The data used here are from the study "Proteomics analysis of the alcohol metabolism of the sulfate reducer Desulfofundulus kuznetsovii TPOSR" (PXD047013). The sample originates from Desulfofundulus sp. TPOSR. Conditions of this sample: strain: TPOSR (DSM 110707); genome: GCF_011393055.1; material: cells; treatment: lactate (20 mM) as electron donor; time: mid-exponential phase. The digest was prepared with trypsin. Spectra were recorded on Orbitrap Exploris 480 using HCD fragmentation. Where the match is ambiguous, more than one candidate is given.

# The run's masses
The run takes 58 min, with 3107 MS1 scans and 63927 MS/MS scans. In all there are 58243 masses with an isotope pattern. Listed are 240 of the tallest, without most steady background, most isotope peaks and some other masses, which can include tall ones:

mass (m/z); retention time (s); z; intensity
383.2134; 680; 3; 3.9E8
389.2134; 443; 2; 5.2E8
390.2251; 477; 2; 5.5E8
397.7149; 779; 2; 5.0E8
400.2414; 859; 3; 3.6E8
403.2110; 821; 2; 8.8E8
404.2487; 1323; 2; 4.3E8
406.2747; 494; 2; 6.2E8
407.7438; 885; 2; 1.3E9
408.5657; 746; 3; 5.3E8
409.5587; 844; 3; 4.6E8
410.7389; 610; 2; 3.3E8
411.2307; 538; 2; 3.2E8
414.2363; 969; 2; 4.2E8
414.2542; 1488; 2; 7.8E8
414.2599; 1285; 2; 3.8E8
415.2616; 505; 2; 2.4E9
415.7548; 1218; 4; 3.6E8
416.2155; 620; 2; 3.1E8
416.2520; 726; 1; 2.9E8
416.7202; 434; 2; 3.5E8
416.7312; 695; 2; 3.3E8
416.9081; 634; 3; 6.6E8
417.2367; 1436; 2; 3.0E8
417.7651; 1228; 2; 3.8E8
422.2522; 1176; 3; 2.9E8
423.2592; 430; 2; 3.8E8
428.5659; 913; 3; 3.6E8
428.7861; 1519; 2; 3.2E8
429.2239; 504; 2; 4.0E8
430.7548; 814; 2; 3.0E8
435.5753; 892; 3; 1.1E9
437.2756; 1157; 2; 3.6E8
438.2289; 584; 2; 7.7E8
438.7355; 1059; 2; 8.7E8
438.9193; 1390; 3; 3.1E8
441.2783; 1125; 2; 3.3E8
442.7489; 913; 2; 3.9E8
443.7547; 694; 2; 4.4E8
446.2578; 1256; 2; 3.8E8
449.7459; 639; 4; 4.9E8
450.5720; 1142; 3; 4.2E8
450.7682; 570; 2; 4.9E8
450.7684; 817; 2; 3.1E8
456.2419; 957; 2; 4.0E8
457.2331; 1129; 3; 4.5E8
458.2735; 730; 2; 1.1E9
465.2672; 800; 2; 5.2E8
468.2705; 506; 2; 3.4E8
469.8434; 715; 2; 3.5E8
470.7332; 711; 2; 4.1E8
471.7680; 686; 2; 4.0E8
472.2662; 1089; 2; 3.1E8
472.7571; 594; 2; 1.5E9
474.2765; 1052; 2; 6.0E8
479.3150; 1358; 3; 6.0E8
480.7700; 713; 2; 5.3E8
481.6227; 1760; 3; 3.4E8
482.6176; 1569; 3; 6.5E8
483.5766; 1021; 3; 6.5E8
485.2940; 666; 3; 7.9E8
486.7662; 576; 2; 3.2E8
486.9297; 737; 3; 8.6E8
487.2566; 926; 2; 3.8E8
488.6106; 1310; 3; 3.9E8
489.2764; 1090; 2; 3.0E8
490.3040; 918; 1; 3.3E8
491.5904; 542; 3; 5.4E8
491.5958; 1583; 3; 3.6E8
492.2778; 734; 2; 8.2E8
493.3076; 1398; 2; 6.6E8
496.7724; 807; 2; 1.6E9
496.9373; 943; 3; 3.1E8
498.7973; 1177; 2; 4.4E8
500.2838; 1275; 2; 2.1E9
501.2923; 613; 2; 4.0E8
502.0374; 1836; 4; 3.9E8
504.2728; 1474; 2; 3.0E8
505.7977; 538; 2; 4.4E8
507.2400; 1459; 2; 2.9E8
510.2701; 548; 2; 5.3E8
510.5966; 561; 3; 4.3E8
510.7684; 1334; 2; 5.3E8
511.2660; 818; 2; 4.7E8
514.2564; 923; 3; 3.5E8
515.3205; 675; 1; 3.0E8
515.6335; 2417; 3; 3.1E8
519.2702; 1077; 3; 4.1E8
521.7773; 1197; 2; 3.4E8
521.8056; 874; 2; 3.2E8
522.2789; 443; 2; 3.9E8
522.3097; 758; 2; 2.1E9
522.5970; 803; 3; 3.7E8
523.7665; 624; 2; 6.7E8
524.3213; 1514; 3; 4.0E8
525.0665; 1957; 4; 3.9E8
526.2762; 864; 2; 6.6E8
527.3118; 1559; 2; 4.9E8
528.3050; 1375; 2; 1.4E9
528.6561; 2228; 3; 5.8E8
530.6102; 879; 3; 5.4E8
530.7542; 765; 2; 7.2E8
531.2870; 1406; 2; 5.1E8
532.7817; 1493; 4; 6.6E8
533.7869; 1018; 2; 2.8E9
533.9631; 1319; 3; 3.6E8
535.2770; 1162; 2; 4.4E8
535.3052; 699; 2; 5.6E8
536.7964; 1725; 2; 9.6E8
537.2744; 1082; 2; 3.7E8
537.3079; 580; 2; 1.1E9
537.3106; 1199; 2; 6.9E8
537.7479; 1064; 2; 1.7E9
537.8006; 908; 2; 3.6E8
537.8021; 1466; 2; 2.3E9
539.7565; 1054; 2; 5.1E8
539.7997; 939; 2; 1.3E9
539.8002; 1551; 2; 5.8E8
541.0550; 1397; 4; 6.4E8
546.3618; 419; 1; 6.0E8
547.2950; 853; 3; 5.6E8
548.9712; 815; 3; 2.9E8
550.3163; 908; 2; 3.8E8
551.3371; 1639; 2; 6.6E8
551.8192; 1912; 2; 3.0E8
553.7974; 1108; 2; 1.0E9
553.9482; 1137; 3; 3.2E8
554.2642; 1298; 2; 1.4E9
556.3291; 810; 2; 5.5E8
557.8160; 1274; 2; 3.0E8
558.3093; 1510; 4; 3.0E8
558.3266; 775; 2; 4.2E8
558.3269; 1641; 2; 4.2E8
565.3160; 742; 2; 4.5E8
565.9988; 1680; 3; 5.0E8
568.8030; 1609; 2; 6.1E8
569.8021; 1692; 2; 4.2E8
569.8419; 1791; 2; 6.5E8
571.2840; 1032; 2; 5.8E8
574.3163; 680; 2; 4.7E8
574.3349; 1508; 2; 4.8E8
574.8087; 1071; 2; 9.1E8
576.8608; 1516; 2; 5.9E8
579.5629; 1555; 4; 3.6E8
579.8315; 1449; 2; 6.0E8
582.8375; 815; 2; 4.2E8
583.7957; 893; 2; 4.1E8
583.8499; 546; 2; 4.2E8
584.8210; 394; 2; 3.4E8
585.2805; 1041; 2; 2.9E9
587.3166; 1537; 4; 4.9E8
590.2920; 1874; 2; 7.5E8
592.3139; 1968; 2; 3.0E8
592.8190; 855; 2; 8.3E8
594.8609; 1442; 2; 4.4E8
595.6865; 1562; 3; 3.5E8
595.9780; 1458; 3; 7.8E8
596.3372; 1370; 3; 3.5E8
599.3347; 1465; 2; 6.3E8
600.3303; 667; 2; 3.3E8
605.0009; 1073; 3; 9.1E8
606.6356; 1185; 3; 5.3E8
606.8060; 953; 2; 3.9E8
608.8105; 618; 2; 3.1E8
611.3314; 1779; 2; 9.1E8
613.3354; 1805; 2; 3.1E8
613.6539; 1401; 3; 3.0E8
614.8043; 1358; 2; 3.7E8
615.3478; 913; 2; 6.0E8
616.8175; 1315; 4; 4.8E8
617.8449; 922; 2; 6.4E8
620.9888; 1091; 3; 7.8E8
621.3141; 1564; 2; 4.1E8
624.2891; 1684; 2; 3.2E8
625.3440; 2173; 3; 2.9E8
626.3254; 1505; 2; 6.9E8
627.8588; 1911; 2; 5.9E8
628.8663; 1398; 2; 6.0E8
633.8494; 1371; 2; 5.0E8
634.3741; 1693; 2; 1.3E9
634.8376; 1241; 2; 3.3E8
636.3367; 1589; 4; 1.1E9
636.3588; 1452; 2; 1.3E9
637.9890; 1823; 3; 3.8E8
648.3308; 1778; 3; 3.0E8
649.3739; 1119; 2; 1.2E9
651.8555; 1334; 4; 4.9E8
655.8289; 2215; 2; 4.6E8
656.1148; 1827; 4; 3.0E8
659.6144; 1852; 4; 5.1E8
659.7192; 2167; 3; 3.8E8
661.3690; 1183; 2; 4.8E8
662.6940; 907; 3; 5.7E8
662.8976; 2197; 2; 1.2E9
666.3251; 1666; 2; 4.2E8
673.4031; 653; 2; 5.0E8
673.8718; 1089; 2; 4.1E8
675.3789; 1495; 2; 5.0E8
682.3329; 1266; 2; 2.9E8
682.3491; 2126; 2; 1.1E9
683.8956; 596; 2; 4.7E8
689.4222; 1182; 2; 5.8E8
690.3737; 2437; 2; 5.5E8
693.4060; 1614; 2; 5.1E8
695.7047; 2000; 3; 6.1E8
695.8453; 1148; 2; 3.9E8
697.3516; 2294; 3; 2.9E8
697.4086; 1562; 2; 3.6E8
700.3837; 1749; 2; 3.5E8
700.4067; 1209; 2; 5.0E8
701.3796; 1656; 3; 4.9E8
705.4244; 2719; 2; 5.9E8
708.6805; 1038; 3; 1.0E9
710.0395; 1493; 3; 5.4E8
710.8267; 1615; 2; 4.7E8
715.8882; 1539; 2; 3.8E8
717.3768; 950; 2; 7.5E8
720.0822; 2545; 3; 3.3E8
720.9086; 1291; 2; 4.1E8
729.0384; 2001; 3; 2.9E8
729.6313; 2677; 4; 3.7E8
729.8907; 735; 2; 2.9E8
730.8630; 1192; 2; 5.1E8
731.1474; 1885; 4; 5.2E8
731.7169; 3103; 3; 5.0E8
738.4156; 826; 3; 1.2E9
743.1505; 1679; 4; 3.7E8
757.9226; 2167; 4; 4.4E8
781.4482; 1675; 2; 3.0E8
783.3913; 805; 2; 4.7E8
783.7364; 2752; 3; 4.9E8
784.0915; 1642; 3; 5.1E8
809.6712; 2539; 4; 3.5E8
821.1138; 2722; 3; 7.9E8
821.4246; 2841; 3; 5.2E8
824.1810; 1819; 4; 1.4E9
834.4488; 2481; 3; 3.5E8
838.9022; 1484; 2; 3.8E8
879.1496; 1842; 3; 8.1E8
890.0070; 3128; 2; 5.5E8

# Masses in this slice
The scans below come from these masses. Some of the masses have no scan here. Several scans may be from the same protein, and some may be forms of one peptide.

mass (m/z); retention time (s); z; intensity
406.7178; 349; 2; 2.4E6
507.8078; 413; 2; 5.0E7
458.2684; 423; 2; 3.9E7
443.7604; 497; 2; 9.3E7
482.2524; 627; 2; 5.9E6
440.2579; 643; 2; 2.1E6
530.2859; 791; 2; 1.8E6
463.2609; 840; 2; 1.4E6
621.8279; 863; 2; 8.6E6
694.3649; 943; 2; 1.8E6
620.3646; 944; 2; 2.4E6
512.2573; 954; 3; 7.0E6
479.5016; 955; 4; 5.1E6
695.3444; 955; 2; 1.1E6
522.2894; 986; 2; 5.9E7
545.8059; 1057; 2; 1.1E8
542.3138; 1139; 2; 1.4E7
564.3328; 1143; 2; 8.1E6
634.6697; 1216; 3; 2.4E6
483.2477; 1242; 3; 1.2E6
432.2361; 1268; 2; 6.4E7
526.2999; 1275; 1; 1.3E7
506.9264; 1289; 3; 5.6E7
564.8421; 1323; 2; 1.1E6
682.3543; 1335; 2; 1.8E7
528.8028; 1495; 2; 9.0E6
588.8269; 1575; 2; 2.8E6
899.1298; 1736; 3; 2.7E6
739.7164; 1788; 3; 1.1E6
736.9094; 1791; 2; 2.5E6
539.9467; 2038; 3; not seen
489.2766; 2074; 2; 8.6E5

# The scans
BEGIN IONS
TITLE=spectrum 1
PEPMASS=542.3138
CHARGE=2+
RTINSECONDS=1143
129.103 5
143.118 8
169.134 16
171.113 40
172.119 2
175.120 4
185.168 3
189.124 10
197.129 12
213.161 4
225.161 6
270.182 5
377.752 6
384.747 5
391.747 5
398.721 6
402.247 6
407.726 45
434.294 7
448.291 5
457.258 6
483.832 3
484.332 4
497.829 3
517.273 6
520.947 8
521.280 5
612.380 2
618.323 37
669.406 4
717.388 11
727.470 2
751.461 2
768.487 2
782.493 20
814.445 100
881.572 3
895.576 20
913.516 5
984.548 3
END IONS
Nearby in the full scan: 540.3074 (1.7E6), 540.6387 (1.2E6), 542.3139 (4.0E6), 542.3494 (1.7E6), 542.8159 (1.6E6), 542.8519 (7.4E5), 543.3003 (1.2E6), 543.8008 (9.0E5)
Peak identities:
m/z 175.120: y1
m/z 402.247: y4
m/z 517.273: y5
m/z 618.323: y6
m/z 717.388: y7
m/z 814.445: y8
m/z 407.726: y8^2+
m/z 913.516: y9
m/z 457.258: y9^2+
m/z 984.548: y10
m/z 171.113: b2
m/z 270.182: b3
m/z 398.721: y8-18^2+
m/z 448.291: b5-18
m/z 143.118: a2
m/z 169.134: internal VP-28
m/z 197.129: internal VP
Possible identities:
- VAVPVTDVAGR: confident, 99%

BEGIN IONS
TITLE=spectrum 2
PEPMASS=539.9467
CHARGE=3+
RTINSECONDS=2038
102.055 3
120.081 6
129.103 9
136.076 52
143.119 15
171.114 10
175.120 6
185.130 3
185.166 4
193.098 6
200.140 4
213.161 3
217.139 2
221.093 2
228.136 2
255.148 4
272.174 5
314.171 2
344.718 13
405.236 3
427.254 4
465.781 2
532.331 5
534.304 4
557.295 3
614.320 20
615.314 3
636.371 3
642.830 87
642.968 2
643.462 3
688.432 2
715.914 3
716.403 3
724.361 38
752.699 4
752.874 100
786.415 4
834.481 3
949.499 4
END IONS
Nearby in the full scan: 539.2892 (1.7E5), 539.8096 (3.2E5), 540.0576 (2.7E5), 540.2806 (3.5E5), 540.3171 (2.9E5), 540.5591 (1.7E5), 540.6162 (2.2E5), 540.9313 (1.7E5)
Peak identities:
m/z 175.120: y1
m/z 272.174: y2
m/z 532.331: y4
m/z 688.432: y5
m/z 344.718: y5^2+
m/z 557.295: y8^2+
m/z 614.320: y10^2+
m/z 642.830: y11^2+
m/z 724.361: y12^2+
m/z 752.874: y13^2+
m/z 171.114: b2
m/z 255.148: y2-17
m/z 949.499: y7-17
m/z 143.119: a2
m/z 193.098: internal GY-28
m/z 221.093: internal GY
m/z 120.081: imm F
m/z 136.076: imm Y
Possible identities:
- LGYGGGFYDRFLPR: confident, 99%

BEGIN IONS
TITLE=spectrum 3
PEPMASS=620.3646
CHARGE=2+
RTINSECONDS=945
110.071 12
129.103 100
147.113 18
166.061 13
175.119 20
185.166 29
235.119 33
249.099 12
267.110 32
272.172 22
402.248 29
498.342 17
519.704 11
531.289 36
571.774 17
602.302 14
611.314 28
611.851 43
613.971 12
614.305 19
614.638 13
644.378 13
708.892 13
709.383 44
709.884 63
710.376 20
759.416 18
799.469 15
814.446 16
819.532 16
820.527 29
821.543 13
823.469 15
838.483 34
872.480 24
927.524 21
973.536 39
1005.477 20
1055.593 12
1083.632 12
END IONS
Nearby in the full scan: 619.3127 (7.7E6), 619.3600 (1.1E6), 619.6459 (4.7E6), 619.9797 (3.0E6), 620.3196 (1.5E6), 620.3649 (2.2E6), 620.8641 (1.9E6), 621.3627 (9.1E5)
Relative to scan 1, the neutral mass is about 156.10 Da heavier. The peaks in common include scan 1's y1, y4 and y8.
Peak identities:
m/z 175.119: y1
m/z 402.248: y4
m/z 814.446: y8
m/z 1083.632: y11
m/z 838.483: b8
m/z 611.851: prec-17^2+
Possible identities:
- RVAVPVTDVAGR: probable, 90%

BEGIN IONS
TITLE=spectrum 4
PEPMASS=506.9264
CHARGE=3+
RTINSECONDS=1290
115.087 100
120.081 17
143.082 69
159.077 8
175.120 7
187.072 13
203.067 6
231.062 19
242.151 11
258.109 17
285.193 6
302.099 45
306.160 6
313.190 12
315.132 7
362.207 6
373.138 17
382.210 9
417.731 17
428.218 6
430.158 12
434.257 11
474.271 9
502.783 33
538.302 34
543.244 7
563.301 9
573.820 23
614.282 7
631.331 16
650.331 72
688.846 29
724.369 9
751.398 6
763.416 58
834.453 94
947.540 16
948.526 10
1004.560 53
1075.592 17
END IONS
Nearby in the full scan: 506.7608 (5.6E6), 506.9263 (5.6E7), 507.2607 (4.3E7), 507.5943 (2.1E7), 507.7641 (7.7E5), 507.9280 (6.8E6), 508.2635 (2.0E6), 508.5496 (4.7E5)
Peak identities:
m/z 175.120: y1
m/z 306.160: y2
m/z 434.257: y3
m/z 563.301: y4
m/z 650.331: y5
m/z 763.416: y6
m/z 382.210: y6^2+
m/z 834.453: y7
m/z 417.731: y7^2+
m/z 947.540: y8
m/z 474.271: y8^2+
m/z 1004.560: y9
m/z 502.783: y9^2+
m/z 1075.592: y10
m/z 538.302: y10^2+
m/z 573.820: y11^2+
m/z 631.331: y12^2+
m/z 688.846: y13^2+
m/z 724.369: y14^2+
m/z 143.082: b2
m/z 258.109: b3
m/z 373.138: b4
m/z 115.087: a2
m/z 159.077: internal AD-28
m/z 187.072: internal AD
m/z 203.067: internal DD-28
m/z 231.062: internal DD
m/z 242.151: internal AGL
m/z 302.099: internal ADD
m/z 313.190: internal AAGL
m/z 315.132: internal DAAG
Possible identities:
- AADDAAGLAISEKMR: confident, 99%

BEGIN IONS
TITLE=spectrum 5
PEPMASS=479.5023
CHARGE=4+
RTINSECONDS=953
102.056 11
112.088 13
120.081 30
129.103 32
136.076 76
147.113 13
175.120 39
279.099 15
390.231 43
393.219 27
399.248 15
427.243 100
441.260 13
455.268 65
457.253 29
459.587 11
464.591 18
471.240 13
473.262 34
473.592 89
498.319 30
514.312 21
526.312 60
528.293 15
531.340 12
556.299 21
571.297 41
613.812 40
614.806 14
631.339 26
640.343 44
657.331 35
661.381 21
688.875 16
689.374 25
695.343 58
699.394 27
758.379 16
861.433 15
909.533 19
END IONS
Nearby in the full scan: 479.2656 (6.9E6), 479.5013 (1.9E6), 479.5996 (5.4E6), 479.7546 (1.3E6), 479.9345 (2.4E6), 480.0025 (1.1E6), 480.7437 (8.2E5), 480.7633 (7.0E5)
Peak identities:
m/z 175.120: y1
m/z 457.253: y4
m/z 571.297: y5
m/z 699.394: y6
m/z 909.533: y8
m/z 455.268: y8^2+
m/z 556.299: y10^2+
m/z 613.812: y11^2+
m/z 695.343: y12^2+
m/z 427.243: b4
m/z 526.312: b5
m/z 689.374: b6
m/z 120.081: b2-17^2+
m/z 399.248: a4
m/z 498.319: a5
m/z 661.381: a6
m/z 279.099: internal YD
m/z 112.088: imm R-17
m/z 136.076: imm Y
Possible identities:
- RVNGVYDSDPLKNPNAR: confident, 99%
Further peaks fit a co-eluting peptide: RGGGLSETFTVRR, 3+, precursor 479.27. Ions: b5 441.260, b6 528.293, y4 531.340, b7 657.331, b8 758.379

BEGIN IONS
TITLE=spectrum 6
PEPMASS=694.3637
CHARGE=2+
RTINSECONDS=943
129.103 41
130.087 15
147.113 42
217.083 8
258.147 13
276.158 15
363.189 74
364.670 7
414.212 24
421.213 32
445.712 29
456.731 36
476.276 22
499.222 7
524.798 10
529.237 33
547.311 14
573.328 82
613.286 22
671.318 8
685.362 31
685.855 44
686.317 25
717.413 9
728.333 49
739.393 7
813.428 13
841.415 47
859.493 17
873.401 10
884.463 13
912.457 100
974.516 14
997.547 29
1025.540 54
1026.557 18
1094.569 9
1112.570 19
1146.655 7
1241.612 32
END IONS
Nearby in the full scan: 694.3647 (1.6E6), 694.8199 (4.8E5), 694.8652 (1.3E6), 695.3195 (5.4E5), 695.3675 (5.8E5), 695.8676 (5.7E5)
Peak identities:
m/z 147.113: y1
m/z 276.158: y2
m/z 363.189: y3
m/z 476.276: y4
m/z 547.311: y5
m/z 717.413: y7
m/z 859.493: y9
m/z 974.516: y10
m/z 414.212: b4
m/z 529.237: b5
m/z 671.318: b7
m/z 728.333: b8
m/z 364.670: b8^2+
m/z 841.415: b9
m/z 421.213: b9^2+
m/z 912.457: b10
m/z 456.731: b10^2+
m/z 1025.540: b11
m/z 1112.570: b12
m/z 1241.612: b13
m/z 129.103: y1-18
m/z 130.087: y1-17
m/z 258.147: y2-18
m/z 1094.569: b12-18
m/z 813.428: a9
m/z 884.463: a10
m/z 997.547: a11
m/z 685.362: prec-18^2+
m/z 685.855: prec-17^2+
m/z 217.083: internal SE
Possible identities:
- RAADDAAGLAISEK: confident, 99%

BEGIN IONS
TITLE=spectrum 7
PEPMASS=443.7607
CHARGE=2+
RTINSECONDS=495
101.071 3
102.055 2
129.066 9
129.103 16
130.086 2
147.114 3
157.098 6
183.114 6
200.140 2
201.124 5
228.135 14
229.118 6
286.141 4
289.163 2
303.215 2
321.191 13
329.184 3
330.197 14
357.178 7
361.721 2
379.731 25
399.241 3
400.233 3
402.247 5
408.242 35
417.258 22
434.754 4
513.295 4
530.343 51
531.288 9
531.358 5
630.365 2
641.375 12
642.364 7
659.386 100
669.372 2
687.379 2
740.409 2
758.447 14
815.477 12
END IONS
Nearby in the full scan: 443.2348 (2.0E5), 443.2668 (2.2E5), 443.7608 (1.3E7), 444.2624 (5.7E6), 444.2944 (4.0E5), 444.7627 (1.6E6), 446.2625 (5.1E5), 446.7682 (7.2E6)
Peak identities:
m/z 147.114: y1
m/z 303.215: y2
m/z 417.258: y3
m/z 530.343: y4
m/z 659.386: y5
m/z 330.197: y5^2+
m/z 379.731: y6^2+
m/z 815.477: y7
m/z 408.242: y7^2+
m/z 129.066: b2
m/z 228.135: b3
m/z 357.178: b4
m/z 740.409: b7
m/z 129.103: y1-18
m/z 130.086: y1-17
m/z 400.233: y3-17
m/z 641.375: y5-18
m/z 642.364: y5-17
m/z 321.191: y5-18^2+
m/z 399.241: y7-18^2+
m/z 101.071: a2
m/z 200.140: a3
m/z 329.184: a4
m/z 434.754: prec-18^2+
m/z 157.098: internal GV
m/z 201.124: internal VE-28
m/z 229.118: internal VE
m/z 286.141: internal GVE
m/z 102.055: imm E
Possible identities:
- AGVEINRK: confident, 99%

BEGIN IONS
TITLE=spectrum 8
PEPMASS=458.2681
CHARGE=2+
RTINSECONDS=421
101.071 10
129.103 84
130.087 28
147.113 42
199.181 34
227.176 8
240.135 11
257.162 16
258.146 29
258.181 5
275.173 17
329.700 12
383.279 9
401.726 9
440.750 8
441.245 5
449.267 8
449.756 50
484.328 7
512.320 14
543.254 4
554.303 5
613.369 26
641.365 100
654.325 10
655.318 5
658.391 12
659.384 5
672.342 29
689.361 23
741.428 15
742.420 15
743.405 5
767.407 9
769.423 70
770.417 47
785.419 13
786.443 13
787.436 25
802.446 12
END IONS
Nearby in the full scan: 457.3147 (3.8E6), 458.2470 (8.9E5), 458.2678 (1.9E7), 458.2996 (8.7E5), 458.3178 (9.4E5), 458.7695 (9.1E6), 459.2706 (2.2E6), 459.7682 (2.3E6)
Peak identities:
m/z 147.113: y1
m/z 275.173: y2
m/z 689.361: y5
m/z 802.446: y6
m/z 401.726: y6^2+
m/z 227.176: b2
m/z 383.279: b3
m/z 512.320: b4
m/z 641.365: b5
m/z 769.423: b6
m/z 129.103: y1-18
m/z 130.087: y1-17
m/z 257.162: y2-18
m/z 258.146: y2-17
m/z 785.419: y6-17
m/z 199.181: a2
m/z 484.328: a4
m/z 613.369: a5
m/z 741.428: a6
m/z 449.267: prec-18^2+
m/z 449.756: prec-17^2+
m/z 543.254: internal REEQ
m/z 101.071: imm Q
Possible identities:
- LIREEQK: confident, 99%

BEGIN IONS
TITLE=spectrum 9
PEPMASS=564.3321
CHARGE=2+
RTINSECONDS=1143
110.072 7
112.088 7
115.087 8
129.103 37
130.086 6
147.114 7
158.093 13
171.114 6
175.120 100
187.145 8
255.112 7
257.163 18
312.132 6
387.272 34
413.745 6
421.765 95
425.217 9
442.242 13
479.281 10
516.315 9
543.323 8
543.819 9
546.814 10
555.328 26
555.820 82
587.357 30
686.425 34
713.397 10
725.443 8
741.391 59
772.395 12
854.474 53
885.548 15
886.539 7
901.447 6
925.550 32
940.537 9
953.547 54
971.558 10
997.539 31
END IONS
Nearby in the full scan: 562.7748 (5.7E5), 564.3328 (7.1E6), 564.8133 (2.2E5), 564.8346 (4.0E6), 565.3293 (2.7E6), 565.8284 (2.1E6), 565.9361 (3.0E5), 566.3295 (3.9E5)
Peak identities:
m/z 175.120: y1
m/z 387.272: y3
m/z 516.315: y4
m/z 587.357: y5
m/z 686.425: y6
m/z 421.765: y7^2+
m/z 479.281: y8^2+
m/z 171.114: b2
m/z 442.242: b4
m/z 741.391: b7
m/z 854.474: b8
m/z 953.547: b9
m/z 158.093: y1-17
m/z 257.163: y2-17
m/z 940.537: y8-17
m/z 997.539: y9-17
m/z 425.217: b4-17
m/z 713.397: a7
m/z 925.550: a9
m/z 555.328: prec-18^2+
m/z 555.820: prec-17^2+
m/z 112.088: imm R-17
Possible identities:
- LGDRVAELVR: confident, 99%

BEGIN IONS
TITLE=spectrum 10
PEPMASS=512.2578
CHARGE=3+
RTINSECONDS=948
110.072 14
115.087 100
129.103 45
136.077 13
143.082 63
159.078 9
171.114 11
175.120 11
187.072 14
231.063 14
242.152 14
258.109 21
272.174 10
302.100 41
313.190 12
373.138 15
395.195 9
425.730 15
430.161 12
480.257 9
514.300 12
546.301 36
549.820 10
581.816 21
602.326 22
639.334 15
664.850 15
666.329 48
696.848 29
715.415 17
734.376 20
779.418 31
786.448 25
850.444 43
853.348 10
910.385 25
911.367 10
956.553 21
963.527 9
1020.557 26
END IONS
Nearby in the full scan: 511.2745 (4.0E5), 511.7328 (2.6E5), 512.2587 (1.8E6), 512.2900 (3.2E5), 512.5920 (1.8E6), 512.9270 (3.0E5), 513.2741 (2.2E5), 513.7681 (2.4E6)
Against scan 4, the neutral mass is about 15.99 Da heavier. The peaks in common include that scan's b2, b3, b4 and y1. Moved by the same mass, divided by the ion's charge: that scan's y5 to 666.329, y6 to 779.418, y7 to 850.444, y7^2+ to 425.730, y8 to 963.527.
Peak identities:
m/z 175.120: y1
m/z 666.329: y5
m/z 779.418: y6
m/z 850.444: y7
m/z 425.730: y7^2+
m/z 963.527: y8
m/z 1020.557: y9
m/z 546.301: y10^2+
m/z 581.816: y11^2+
m/z 639.334: y12^2+
m/z 696.848: y13^2+
m/z 143.082: b2
m/z 258.109: b3
m/z 373.138: b4
m/z 602.326: y5-64
m/z 715.415: y6-64
m/z 786.448: y7-64
m/z 956.553: y9-64
m/z 514.300: y10-64^2+
m/z 549.820: y11-64^2+
m/z 664.850: y13-64^2+
m/z 115.087: a2
m/z 159.078: internal AD-28
m/z 171.114: internal GL
m/z 187.072: internal AD
m/z 231.063: internal DD
m/z 242.152: internal AGL
m/z 302.100: internal ADD
m/z 313.190: internal AAGL
Possible identities:
- AADDAAGLAISEKM(+15.99)R: confident, 99%

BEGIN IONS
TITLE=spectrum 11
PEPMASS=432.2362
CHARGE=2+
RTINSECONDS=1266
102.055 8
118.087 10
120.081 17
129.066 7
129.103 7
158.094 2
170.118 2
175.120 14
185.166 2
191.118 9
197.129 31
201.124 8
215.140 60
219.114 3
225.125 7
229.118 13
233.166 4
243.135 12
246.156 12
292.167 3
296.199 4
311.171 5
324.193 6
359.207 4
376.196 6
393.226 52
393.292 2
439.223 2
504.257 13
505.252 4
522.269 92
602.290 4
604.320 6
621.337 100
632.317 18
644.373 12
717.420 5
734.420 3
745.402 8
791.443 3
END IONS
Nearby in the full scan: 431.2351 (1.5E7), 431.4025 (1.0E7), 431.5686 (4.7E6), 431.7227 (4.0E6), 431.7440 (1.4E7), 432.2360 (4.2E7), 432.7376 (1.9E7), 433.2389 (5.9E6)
Peak identities:
m/z 175.120: y1
m/z 246.156: y2
m/z 393.226: y3
m/z 522.269: y4
m/z 621.337: y5
m/z 311.171: y5^2+
m/z 734.420: y6
m/z 243.135: b2
m/z 158.094: y1-17
m/z 376.196: y3-17
m/z 504.257: y4-18
m/z 225.125: b2-18
m/z 324.193: b3-18
m/z 102.055: a1
m/z 215.140: a2
m/z 191.118: internal FA-28
m/z 201.124: internal VE-28
m/z 219.114: internal FA
m/z 229.118: internal VE
m/z 120.081: imm F
Possible identities:
- EIVEFAR: confident, 99%

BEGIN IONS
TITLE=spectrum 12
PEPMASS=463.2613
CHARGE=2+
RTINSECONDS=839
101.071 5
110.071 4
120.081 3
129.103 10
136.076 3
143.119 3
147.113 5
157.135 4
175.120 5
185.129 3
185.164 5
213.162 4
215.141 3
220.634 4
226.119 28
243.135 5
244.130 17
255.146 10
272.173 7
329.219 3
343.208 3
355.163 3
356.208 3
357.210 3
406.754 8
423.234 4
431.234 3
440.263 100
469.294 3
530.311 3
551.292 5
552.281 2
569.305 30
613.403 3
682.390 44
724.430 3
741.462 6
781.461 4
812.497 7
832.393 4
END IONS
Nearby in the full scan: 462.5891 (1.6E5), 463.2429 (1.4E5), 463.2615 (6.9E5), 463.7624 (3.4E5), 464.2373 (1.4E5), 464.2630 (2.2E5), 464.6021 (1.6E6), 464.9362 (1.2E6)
Peak identities:
m/z 175.120: y1
m/z 272.173: y2
m/z 343.208: y3
m/z 440.263: y4
m/z 220.634: y4^2+
m/z 569.305: y5
m/z 682.390: y6
m/z 781.461: y7
m/z 244.130: b3
m/z 357.210: b4
m/z 255.146: y2-17
m/z 423.234: y4-17
m/z 551.292: y5-18
m/z 552.281: y5-17
m/z 226.119: b3-18
m/z 329.219: a4
m/z 185.164: internal VL-28
m/z 213.162: internal VL
m/z 215.141: internal LE-28
m/z 243.135: internal LE
Possible identities:
- GSVLEPAPR: confident, 99%

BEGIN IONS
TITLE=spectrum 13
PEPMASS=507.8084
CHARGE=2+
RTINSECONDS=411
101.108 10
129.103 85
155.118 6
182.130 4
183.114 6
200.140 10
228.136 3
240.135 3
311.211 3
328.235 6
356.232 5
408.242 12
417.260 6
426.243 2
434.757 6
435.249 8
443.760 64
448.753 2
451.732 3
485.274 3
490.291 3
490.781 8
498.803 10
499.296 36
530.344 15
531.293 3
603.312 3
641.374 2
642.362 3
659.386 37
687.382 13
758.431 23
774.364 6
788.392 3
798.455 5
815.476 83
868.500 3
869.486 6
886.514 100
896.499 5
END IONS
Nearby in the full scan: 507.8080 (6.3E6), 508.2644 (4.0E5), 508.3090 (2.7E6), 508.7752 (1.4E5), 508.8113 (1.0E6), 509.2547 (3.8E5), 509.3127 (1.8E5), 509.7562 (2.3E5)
Against scan 7, this peptide measures about 128.10 Da heavier. The peaks in common include scan 7's y3, y4, y5, y7 and y7^2+. Moved by the same mass: scan 7's b3 to 356.232 (b4 here), b4 to 485.274 (b5 here), b7 to 868.500 (b8 here).
Peak identities:
m/z 417.260: y3
m/z 530.344: y4
m/z 659.386: y5
m/z 815.476: y7
m/z 408.242: y7^2+
m/z 886.514: y8
m/z 443.760: y8^2+
m/z 200.140: b2
m/z 356.232: b4
m/z 485.274: b5
m/z 868.500: b8
m/z 434.757: b8^2+
m/z 129.103: y1-18
m/z 641.374: y5-18
m/z 642.362: y5-17
m/z 798.455: y7-17
m/z 869.486: y8-17
m/z 435.249: y8-17^2+
m/z 182.130: b2-18
m/z 183.114: b2-17
m/z 240.135: b3-17
m/z 426.243: b8-17^2+
m/z 101.108: a1
m/z 328.235: a4
m/z 498.803: prec-18^2+
m/z 499.296: prec-17^2+
m/z 228.136: internal IN
Possible identities:
- KAGVEINRK: confident, 99%

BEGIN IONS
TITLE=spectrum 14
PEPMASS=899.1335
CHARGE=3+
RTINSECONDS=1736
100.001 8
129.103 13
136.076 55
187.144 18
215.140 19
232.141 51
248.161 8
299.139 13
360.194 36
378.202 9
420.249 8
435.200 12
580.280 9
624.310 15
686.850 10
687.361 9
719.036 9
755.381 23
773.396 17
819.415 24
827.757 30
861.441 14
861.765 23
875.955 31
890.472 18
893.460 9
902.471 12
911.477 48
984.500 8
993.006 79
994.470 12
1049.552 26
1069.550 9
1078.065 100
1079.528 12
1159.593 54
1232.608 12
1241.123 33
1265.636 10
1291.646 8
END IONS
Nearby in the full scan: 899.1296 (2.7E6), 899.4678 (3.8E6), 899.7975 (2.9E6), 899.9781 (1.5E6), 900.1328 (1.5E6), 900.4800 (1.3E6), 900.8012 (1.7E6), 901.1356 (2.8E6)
Peak identities:
m/z 232.141: y2
m/z 902.471: y10
m/z 1159.593: y12
m/z 580.280: y12^2+
m/z 686.850: y14^2+
m/z 755.381: y15^2+
m/z 819.415: y16^2+
m/z 875.955: y17^2+
m/z 911.477: y18^2+
m/z 993.006: y19^2+
m/z 1049.552: y20^2+
m/z 1078.065: y21^2+
m/z 773.396: y22^3+
m/z 1241.123: y23^2+
m/z 827.757: y23^3+
m/z 1291.646: y24^2+
m/z 215.140: b2
m/z 378.202: b3
m/z 1232.608: b23^2+
m/z 984.500: y19-17^2+
m/z 1069.550: y21-17^2+
m/z 360.194: b3-18
m/z 187.144: a2
m/z 893.460: prec-17^3+
m/z 136.076: imm Y
Possible identities:
- LTYYGLYALQHRGQESAGIAVGDGR: probable, 90%

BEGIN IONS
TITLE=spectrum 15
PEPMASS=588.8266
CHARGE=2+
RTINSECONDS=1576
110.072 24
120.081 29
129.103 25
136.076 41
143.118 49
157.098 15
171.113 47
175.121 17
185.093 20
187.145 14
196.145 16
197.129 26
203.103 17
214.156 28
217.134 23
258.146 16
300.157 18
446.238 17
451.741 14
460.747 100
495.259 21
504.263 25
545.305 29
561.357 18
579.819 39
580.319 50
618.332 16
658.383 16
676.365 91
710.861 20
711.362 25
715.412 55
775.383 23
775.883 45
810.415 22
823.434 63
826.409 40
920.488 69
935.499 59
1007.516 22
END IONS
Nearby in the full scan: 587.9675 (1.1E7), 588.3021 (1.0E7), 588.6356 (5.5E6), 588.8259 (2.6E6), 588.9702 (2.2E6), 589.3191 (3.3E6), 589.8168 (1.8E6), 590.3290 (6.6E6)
Peak identities:
m/z 175.121: y1
m/z 446.238: y4
m/z 545.305: y5
m/z 715.412: y7
m/z 935.499: y9
m/z 214.156: a2
m/z 579.819: prec-18^2+
m/z 300.157: internal VEA
m/z 136.076: imm Y
m/z 580.319: prec-18^2+ 13C
Possible identities:
- QLGYGLVEAAR: confident, 99%

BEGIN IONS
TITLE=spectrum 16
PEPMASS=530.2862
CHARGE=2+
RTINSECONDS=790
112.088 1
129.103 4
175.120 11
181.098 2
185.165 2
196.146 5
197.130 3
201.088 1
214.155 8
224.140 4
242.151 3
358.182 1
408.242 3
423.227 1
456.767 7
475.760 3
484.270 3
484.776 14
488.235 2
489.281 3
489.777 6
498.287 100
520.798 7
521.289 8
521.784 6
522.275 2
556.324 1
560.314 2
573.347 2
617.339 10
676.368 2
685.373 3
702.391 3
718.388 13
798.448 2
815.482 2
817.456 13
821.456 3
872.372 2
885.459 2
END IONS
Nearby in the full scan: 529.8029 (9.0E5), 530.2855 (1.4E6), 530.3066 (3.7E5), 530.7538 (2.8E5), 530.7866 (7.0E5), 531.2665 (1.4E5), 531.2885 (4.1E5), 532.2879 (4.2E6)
Peak identities:
m/z 175.120: y1
m/z 573.347: y4
m/z 702.391: y5
m/z 815.482: y6
m/z 408.242: y6^2+
m/z 456.767: y7^2+
m/z 358.182: b3
m/z 885.459: b7
m/z 556.324: y4-17
m/z 685.373: y5-17
m/z 798.448: y6-17
m/z 181.098: b2-64
m/z 423.227: b4-64
m/z 821.456: b7-64
m/z 498.287: prec-64^2+
m/z 521.289: prec-18^2+
m/z 112.088: imm R-17
Possible identities:
- M(+15.99)PLEEIRR: confident, 99%

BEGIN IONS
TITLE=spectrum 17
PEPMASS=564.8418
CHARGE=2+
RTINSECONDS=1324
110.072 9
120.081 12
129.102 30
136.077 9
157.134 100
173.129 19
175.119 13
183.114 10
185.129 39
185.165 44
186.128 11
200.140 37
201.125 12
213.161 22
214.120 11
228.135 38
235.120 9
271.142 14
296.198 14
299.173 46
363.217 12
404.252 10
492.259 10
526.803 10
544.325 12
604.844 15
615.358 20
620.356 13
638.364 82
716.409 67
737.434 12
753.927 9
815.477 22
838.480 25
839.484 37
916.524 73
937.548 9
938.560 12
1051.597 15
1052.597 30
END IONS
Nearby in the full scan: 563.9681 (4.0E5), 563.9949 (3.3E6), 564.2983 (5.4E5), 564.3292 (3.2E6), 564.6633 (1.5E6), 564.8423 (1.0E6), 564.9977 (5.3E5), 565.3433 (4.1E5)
Peak identities:
m/z 175.119: y1
m/z 544.325: y5
m/z 615.358: y6
m/z 716.409: y7
m/z 815.477: y8
m/z 916.524: y9
m/z 213.161: b2
m/z 296.198: b3-18
m/z 937.548: b10-17
m/z 185.165: a2
Possible identities:
- LVTVTAQLAGR: confident, 99%
Further peaks fit a co-eluting peptide: ALNLAGVNVTVPHKEK, 3+, precursor 563.99. Ions: b2 185.129, b3 299.173, y3 404.252, y5 638.364, y6 737.434, y7 838.480, y9 1051.597

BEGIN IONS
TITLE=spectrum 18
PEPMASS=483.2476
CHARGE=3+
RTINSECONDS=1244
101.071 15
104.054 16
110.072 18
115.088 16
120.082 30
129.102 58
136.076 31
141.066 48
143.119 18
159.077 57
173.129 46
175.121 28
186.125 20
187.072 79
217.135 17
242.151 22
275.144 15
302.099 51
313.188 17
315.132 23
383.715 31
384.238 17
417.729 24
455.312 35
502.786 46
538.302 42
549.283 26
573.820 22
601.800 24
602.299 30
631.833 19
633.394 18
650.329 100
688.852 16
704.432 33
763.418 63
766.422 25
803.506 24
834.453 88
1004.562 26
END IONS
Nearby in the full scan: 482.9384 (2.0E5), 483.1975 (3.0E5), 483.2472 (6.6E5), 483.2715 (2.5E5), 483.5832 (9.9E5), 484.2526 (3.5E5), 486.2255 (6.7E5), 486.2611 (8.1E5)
Relative to scan 4, the neutral mass is about 71.04 Da lighter. Recurring here: scan 4's y6, y7, y7^2+, y9, y9^2+, y10^2+, y11^2+ and y13^2+. Moved by the same mass: that scan's b3 to 187.072 (b2 here), b4 to 302.099 (b3 here).
Peak identities:
m/z 175.121: y1
m/z 650.329: y5
m/z 763.418: y6
m/z 834.453: y7
m/z 417.729: y7^2+
m/z 1004.562: y9
m/z 502.786: y9^2+
m/z 538.302: y10^2+
m/z 573.820: y11^2+
m/z 688.852: y13^2+
m/z 187.072: b2
m/z 302.099: b3
m/z 159.077: a2
m/z 242.151: internal AGL
m/z 313.188: internal AAGL
m/z 315.132: internal DAAG
m/z 104.054: imm M
Possible identities:
- ADDAAGLAISEKMR: confident, 99%

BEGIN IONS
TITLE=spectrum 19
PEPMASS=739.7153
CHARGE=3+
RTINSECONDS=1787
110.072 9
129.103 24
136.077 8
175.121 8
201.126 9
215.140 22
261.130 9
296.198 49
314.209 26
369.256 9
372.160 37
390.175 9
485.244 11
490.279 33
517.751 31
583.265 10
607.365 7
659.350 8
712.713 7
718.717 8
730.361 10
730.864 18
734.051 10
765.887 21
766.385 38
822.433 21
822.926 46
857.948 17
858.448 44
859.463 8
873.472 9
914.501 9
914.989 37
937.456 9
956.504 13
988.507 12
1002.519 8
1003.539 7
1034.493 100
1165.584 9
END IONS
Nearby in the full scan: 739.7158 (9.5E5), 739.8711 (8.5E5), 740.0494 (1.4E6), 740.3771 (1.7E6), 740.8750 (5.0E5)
Peak identities:
m/z 175.121: y1
m/z 607.365: y5
m/z 873.472: y7
m/z 1002.519: y8
m/z 730.361: y12^2+
m/z 765.887: y13^2+
m/z 822.433: y14^2+
m/z 215.140: a2
m/z 734.051: prec-17^3+
m/z 110.072: imm H
m/z 730.864: y12^2+ 13C
m/z 766.385: y13^2+ 13C
Possible identities:
- EIMLSLAAEEKEHEAIFTR: probable, 90%

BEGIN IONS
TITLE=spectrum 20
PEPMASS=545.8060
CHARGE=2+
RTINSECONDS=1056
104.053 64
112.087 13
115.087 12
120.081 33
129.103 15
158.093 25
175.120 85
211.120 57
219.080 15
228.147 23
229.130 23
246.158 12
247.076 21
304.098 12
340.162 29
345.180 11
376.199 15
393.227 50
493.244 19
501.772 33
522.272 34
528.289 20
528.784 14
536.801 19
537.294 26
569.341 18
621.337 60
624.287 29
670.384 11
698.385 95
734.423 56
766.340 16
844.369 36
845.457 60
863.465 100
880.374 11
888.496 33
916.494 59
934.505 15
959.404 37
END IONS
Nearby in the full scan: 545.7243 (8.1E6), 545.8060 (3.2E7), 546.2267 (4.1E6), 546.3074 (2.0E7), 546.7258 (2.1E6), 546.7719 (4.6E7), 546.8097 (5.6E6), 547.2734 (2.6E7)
Against scan 11, the neutral mass is about 227.14 Da heavier. Shared peaks include that scan's y1, y2, y3, y4, y5 and y6.
Peak identities:
m/z 175.120: y1
m/z 246.158: y2
m/z 393.227: y3
m/z 522.272: y4
m/z 621.337: y5
m/z 734.423: y6
m/z 863.465: y7
m/z 228.147: b2
m/z 569.341: b5
m/z 698.385: b6
m/z 845.457: b7
m/z 916.494: b8
m/z 158.093: y1-17
m/z 229.130: y2-17
m/z 376.199: y3-17
m/z 501.772: y8-17^2+
m/z 211.120: b2-17
m/z 340.162: b3-17
m/z 888.496: a8
m/z 536.801: prec-18^2+
m/z 537.294: prec-17^2+
m/z 112.087: imm R-17
m/z 120.081: imm F
Possible identities:
- AREIVEFAR: confident, 99%
Further peaks fit a co-eluting peptide: MDGYMMQSK, 2+, precursor 545.72. Ions: b2 247.076, b3 304.098, y4 493.244, y5 624.287, y7 844.369, y8 959.404

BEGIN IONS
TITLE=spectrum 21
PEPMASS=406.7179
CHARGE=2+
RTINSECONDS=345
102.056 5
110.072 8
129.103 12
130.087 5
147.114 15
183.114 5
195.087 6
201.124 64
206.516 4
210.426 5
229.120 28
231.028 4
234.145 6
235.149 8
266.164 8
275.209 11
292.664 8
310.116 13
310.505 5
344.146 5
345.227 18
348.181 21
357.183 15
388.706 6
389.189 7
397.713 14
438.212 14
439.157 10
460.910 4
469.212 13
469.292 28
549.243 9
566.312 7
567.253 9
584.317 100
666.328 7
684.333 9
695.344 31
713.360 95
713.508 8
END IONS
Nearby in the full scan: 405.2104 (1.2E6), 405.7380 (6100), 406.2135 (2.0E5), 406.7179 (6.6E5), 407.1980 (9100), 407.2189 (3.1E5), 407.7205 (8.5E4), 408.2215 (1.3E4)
Peak identities:
m/z 147.114: y1
m/z 275.209: y2
m/z 469.292: y4
m/z 235.149: y4^2+
m/z 584.317: y5
m/z 292.664: y5^2+
m/z 713.360: y6
m/z 357.183: y6^2+
m/z 229.120: b2
m/z 344.146: b3
m/z 666.328: b6
m/z 129.103: y1-18
m/z 130.087: y1-17
m/z 566.312: y5-18
m/z 695.344: y6-18
m/z 348.181: y6-18^2+
m/z 201.124: a2
m/z 397.713: prec-18^2+
m/z 195.087: internal GH
m/z 266.164: internal HK
m/z 310.116: internal DGH
m/z 438.212: internal DGHK
m/z 439.157: internal EDGH
m/z 102.056: imm E
m/z 110.072: imm H
Possible identities:
- VEDGHKK: likely, 75%

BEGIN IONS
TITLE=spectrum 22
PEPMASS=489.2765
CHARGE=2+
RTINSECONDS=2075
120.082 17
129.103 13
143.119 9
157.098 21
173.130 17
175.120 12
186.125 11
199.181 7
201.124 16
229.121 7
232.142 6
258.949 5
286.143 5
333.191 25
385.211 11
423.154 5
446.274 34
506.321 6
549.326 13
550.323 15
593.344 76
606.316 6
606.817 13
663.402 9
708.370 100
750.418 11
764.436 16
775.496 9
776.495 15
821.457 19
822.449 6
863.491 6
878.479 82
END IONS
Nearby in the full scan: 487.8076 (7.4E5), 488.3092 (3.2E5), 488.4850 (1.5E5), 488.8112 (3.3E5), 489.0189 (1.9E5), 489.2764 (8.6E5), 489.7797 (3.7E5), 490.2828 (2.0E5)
Peak identities:
m/z 175.120: y1
m/z 232.142: y2
m/z 333.191: y3
m/z 446.274: y4
m/z 593.344: y5
m/z 708.370: y6
m/z 821.457: y7
m/z 878.479: y8
m/z 157.098: b2
m/z 385.211: b4
m/z 129.103: a2
m/z 201.124: internal LD-28
m/z 229.121: internal LD
m/z 286.143: internal GLD
m/z 120.082: imm F
Possible identities:
- VGLDFLTGR: confident, 99%

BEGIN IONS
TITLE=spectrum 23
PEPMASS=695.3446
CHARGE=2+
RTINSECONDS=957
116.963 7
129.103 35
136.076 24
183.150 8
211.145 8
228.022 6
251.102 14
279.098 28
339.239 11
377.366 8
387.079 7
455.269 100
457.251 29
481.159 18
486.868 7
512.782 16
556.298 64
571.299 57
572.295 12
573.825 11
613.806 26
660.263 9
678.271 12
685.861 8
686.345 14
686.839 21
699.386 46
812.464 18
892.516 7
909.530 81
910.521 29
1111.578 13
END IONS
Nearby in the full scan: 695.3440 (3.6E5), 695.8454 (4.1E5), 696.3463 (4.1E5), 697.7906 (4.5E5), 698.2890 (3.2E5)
Relative to scan 5, the neutral mass is about 525.31 Da lighter. The two peak together, so the shorter may have broken off the longer in the ion source. The peaks in common include scan 5's y4, y5, y6, y8, y8^2+, y10^2+ and y11^2+.
Peak identities:
m/z 457.251: y4
m/z 571.299: y5
m/z 699.386: y6
m/z 812.464: y7
m/z 909.530: y8
m/z 455.269: y8^2+
m/z 512.782: y9^2+
m/z 1111.578: y10
m/z 556.298: y10^2+
m/z 613.806: y11^2+
m/z 279.098: b2
m/z 481.159: b4
m/z 892.516: y8-17
m/z 251.102: a2
m/z 686.345: prec-18^2+
m/z 686.839: prec-17^2+
m/z 183.150: internal PL-28
m/z 211.145: internal PL
m/z 339.239: internal PLK
m/z 136.076: imm Y
Possible identities:
- YDSDPLKNPNAR: confident, 99%

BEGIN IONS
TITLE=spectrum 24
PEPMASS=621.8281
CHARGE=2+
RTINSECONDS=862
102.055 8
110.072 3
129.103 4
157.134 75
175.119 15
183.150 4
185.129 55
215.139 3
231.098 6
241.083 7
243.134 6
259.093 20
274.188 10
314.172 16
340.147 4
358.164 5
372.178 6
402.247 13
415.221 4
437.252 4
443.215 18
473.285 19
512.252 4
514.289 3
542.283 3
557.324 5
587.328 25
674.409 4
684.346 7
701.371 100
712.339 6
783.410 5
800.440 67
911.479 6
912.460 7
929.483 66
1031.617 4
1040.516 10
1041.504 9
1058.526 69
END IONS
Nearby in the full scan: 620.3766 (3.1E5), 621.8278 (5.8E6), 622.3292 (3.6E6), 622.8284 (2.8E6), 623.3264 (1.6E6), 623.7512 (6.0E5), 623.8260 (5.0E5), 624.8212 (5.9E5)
Peak identities:
m/z 175.119: y1
m/z 274.188: y2
m/z 402.247: y3
m/z 473.285: y4
m/z 587.328: y5
m/z 701.371: y6
m/z 800.440: y7
m/z 929.483: y8
m/z 1058.526: y9
m/z 185.129: b2
m/z 314.172: b3
m/z 443.215: b4
m/z 542.283: b5
m/z 684.346: y6-17
m/z 783.410: y7-17
m/z 911.479: y8-18
m/z 912.460: y8-17
m/z 1040.516: y9-18
m/z 1041.504: y9-17
m/z 157.134: a2
m/z 415.221: a4
m/z 514.289: a5
m/z 215.139: internal LE-28
m/z 231.098: internal EE-28
m/z 241.083: internal EE-18
m/z 243.134: internal LE
m/z 259.093: internal EE
m/z 358.164: internal EEV
m/z 372.178: internal LEE
m/z 102.055: imm E
Possible identities:
- ALEEVNNAQVR: confident, 99%

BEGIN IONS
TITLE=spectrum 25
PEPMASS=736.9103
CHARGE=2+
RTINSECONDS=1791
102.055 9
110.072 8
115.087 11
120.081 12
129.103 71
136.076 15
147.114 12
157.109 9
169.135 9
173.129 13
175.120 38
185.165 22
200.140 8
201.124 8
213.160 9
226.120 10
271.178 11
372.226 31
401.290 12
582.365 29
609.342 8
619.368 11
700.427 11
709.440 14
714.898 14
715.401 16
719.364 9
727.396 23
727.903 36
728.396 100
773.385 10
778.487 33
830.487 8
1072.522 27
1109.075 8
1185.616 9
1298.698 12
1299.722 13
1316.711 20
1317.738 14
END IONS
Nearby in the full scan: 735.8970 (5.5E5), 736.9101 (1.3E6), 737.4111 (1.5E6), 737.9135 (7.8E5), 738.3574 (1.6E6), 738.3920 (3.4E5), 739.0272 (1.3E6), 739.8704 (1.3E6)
Peak identities: no ion series assigned
Possible identities: none found

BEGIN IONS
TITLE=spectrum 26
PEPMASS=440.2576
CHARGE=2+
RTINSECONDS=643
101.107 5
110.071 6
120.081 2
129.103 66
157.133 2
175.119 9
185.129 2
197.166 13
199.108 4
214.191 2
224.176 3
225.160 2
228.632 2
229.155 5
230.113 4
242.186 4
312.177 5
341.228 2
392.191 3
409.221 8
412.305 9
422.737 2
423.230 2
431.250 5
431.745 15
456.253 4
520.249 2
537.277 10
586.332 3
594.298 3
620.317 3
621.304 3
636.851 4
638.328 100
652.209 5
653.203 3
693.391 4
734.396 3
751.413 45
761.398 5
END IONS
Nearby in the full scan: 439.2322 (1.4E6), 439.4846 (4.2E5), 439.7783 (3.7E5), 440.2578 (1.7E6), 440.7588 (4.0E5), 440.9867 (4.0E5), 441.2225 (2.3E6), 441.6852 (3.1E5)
Peak identities:
m/z 175.119: y1
m/z 409.221: y3
m/z 537.277: y4
m/z 638.328: y5
m/z 751.413: y6
m/z 242.186: b2
m/z 392.191: y3-17
m/z 520.249: y4-17
m/z 620.317: y5-18
m/z 621.304: y5-17
m/z 224.176: b2-18
m/z 225.160: b2-17
m/z 101.107: a1
m/z 214.191: a2
m/z 431.250: prec-18^2+
m/z 431.745: prec-17^2+
m/z 230.113: internal TQ
m/z 120.081: imm F
Possible identities:
- KITQFSR: confident, 99%

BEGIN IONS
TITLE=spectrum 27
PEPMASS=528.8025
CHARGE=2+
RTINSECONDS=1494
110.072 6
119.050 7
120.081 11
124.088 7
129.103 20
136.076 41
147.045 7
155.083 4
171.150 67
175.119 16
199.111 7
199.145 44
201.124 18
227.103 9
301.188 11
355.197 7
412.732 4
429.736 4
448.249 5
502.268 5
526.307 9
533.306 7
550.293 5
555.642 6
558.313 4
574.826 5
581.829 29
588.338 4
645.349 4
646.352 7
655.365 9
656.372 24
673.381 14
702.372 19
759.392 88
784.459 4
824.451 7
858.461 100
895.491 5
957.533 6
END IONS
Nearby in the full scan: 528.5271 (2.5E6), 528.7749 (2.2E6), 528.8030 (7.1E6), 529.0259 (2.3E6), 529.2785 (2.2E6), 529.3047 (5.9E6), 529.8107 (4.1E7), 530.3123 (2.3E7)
Peak identities:
m/z 175.119: y1
m/z 645.349: y5
m/z 702.372: y6
m/z 759.392: y7
m/z 858.461: y8
m/z 429.736: y8^2+
m/z 957.533: y9
m/z 199.145: b2
m/z 171.150: a2
Possible identities:
- VVVGGGNIWR: confident, 99%

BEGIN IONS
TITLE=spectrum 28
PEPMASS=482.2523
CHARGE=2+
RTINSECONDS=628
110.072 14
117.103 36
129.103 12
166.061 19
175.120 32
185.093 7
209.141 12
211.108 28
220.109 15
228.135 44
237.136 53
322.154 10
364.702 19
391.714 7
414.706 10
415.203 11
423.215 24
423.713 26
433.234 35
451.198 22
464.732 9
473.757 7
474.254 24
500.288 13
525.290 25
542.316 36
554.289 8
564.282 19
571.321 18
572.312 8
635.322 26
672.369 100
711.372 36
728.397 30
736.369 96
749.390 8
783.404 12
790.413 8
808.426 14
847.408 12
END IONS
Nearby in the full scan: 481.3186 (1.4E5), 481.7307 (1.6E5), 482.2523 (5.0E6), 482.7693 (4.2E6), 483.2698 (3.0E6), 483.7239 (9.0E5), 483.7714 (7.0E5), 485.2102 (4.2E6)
Peak identities:
m/z 175.120: y1
m/z 322.154: y2
m/z 451.198: y3
m/z 564.282: y4
m/z 635.322: y5
m/z 736.369: y6
m/z 228.135: b2
m/z 500.288: y4-64
m/z 571.321: y5-64
m/z 672.369: y6-64
m/z 847.408: y7-17
m/z 423.713: y7-18^2+
m/z 211.108: b2-17
Possible identities:
- VQTAIEM(+15.99)R: confident, 99%

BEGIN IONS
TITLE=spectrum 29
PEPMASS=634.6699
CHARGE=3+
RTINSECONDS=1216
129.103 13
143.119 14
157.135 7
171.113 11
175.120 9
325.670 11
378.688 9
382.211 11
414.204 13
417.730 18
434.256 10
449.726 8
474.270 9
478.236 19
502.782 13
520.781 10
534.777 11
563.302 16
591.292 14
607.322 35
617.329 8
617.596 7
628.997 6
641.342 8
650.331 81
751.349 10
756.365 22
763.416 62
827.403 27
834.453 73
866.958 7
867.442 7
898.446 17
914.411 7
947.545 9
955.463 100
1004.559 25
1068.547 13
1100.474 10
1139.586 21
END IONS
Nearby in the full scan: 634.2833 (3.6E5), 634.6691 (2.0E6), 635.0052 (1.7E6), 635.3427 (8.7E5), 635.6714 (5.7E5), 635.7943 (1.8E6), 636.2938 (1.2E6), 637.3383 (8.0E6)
Against scan 4, the neutral mass is about 383.23 Da heavier. The peaks in common include scan 4's y6, y6^2+, y7, y7^2+, y8, y8^2+, y9 and y9^2+. Moved by the same mass: that scan's b3 to 641.342 (b6 here), b4 to 756.365 (b7 here).
Peak identities:
m/z 175.120: y1
m/z 434.256: y3
m/z 563.302: y4
m/z 650.331: y5
m/z 325.670: y5^2+
m/z 763.416: y6
m/z 382.211: y6^2+
m/z 834.453: y7
m/z 417.730: y7^2+
m/z 947.545: y8
m/z 474.270: y8^2+
m/z 1004.559: y9
m/z 502.782: y9^2+
m/z 641.342: b6
m/z 756.365: b7
m/z 378.688: b7^2+
m/z 827.403: b8
m/z 414.204: b8^2+
m/z 898.446: b9
m/z 449.726: b9^2+
m/z 955.463: b10
m/z 478.236: b10^2+
m/z 1068.547: b11
m/z 534.777: b11^2+
m/z 1139.586: b12
m/z 628.997: prec-17^3+
m/z 143.119: internal GL-28
m/z 171.113: internal GL
Possible identities:
- INRAADDAAGLAISEKMR: confident, 99%

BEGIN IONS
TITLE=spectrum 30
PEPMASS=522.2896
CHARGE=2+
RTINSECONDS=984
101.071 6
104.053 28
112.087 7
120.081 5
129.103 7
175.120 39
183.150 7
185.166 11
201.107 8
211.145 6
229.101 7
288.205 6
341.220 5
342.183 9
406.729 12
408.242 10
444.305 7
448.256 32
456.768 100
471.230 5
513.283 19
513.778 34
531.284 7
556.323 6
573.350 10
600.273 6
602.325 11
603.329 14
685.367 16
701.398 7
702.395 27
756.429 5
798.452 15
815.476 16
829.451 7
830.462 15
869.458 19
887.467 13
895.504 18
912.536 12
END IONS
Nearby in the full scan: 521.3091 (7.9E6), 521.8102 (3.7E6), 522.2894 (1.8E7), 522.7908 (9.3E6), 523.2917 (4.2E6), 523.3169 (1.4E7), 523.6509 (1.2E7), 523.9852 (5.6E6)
Compared with scan 16, this peptide measures about 15.99 Da lighter. Shared peaks include scan 16's y1, y4, y5, y6, y6^2+ and y7^2+. Moved by the same mass: scan 16's b3 to 342.183, b7 to 869.458.
Peak identities:
m/z 175.120: y1
m/z 444.305: y3
m/z 573.350: y4
m/z 702.395: y5
m/z 815.476: y6
m/z 408.242: y6^2+
m/z 912.536: y7
m/z 456.768: y7^2+
m/z 229.101: b2
m/z 342.183: b3
m/z 471.230: b4
m/z 600.273: b5
m/z 869.458: b7
m/z 556.323: y4-17
m/z 685.367: y5-17
m/z 798.452: y6-17
m/z 895.504: y7-17
m/z 448.256: y7-17^2+
m/z 201.107: a2
m/z 513.283: prec-18^2+
m/z 513.778: prec-17^2+
m/z 183.150: internal PL-28
m/z 211.145: internal PL
m/z 104.053: imm M
m/z 112.087: imm R-17
Possible identities:
- MPLEEIRR: confident, 99%
Further peaks fit a co-eluting peptide: LVQVAGEVAR, 2+, precursor 521.31. Ions: b3 341.220, y6 602.325, y7 701.398, y8 829.451

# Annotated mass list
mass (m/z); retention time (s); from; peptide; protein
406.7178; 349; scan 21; VEDGHKK (uncertain); Hydrophobic/amphiphilic exporter-1, HAE1 family (A0A1M6I0K6), if the peptide is right
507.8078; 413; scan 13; KAGVEINRK; rplT
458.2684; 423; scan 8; LIREEQK; Rubrerythrin (A0A6N7IT31)
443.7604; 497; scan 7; AGVEINRK; rplT
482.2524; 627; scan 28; VQTAIEM(+15.99)R; pyrH
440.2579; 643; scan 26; KITQFSR; Hydrophobic/amphiphilic exporter-1, HAE1 family (A0A1M6I0K6)
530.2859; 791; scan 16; M(+15.99)PLEEIRR; purF
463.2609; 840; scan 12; GSVLEPAPR; Copper amine oxidase N-terminal domain-containing protein (A0A1M6I0Y8)
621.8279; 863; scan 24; ALEEVNNAQVR; fliE
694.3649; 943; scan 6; RAADDAAGLAISEK; Flagellin (A0A6N7INB4)
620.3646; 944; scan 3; RVAVPVTDVAGR; 5-formyltetrahydrofolate cyclo-ligase (A0A1M6LVY5)
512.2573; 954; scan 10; AADDAAGLAISEKM(+15.99)R; Flagellin (A0A6N7INB4)
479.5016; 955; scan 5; RVNGVYDSDPLKNPNAR; pyrH
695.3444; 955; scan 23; YDSDPLKNPNAR; pyrH
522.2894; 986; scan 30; MPLEEIRR; purF
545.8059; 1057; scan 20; AREIVEFAR; Rubrerythrin (A0A6N7IT31)
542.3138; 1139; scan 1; VAVPVTDVAGR; 5-formyltetrahydrofolate cyclo-ligase (A0A1M6LVY5)
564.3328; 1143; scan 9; LGDRVAELVR; Hydrophobic/amphiphilic exporter-1, HAE1 family (A0A1M6I0K6)
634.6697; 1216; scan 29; INRAADDAAGLAISEKMR; Flagellin (A0A6N7INB4)
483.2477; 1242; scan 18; ADDAAGLAISEKMR; Flagellin (A0A6N7INB4)
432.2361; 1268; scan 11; EIVEFAR; Rubrerythrin (A0A6N7IT31)
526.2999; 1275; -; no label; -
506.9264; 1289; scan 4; AADDAAGLAISEKMR; Flagellin (A0A6N7INB4)
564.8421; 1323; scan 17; LVTVTAQLAGR; Hydrophobic/amphiphilic exporter-1, HAE1 family (A0A1M6I0K6)
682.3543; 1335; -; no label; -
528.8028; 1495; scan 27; VVVGGGNIWR; pyrH
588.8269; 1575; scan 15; QLGYGLVEAAR; Hydrophobic/amphiphilic exporter-1, HAE1 family (A0A1M6I0K6)
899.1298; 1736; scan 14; LTYYGLYALQHRGQESAGIAVGDGR; purF
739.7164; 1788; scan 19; EIMLSLAAEEKEHEAIFTR; Rubrerythrin (A0A6N7IT31)
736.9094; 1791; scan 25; no label; -
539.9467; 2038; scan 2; LGYGGGFYDRFLPR; 5-formyltetrahydrofolate cyclo-ligase (A0A1M6LVY5)
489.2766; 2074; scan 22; VGLDFLTGR; fliE

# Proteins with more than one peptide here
- Scans 1, 2 and 3: 3 peptides of 5-formyltetrahydrofolate cyclo-ligase (SAMN02745219_03256, A0A1M6LVY5, Desulfofundulus thermosubterraneus). These scans cover residues 70-81 and 135-148 of its 191 residues.
- Scans 4, 6, 10, 18 and 29: 4 peptides of Flagellin (GFC01_04115, A0A6N7INB4, Desulfofundulus thermobenzoicus). These scans cover residues 36-53 of its 406 residues.
- Scans 5, 23, 27 and 28: 4 peptides of Uridylate kinase (pyrH, A0A1M6B361, Desulfofundulus thermosubterraneus). These scans cover residues 51-60, 102-109 and 164-180 of its 243 residues.
- Scans 7 and 13: 2 peptides of Large ribosomal subunit protein bL20 (rplT, A0A1M6F744, Desulfofundulus thermosubterraneus). These scans cover residues 85-93 of its 119 residues.
- Scans 8, 11, 19 and 20: 4 peptides of Rubrerythrin (GFC01_13280, A0A6N7IT31, Desulfofundulus thermobenzoicus). These scans cover residues 6-14, 38-56 and 139-145 of its 159 residues.
- Scans 9, 15, 17 and 26: 4 peptides of Hydrophobic/amphiphilic exporter-1, HAE1 family (SAMN02745219_02166, A0A1M6I0K6, Desulfofundulus thermosubterraneus). These scans cover residues 265-271, 411-421, 699-708 and 824-834 of its 1054 residues. Scan 21 may belong here too.
- Scans 14, 16 and 30: 2 peptides of Amidophosphoribosyltransferase (purF, A0A1M6IVF5, Desulfofundulus thermosubterraneus). These scans cover residues 31-55 and 415-422 of its 473 residues.
- Scans 22 and 24: 2 peptides of Flagellar hook-basal body complex protein FliE (fliE, A0A1M6FXR0, Desulfofundulus thermosubterraneus). These scans cover residues 37-47 and 51-59 of its 99 residues.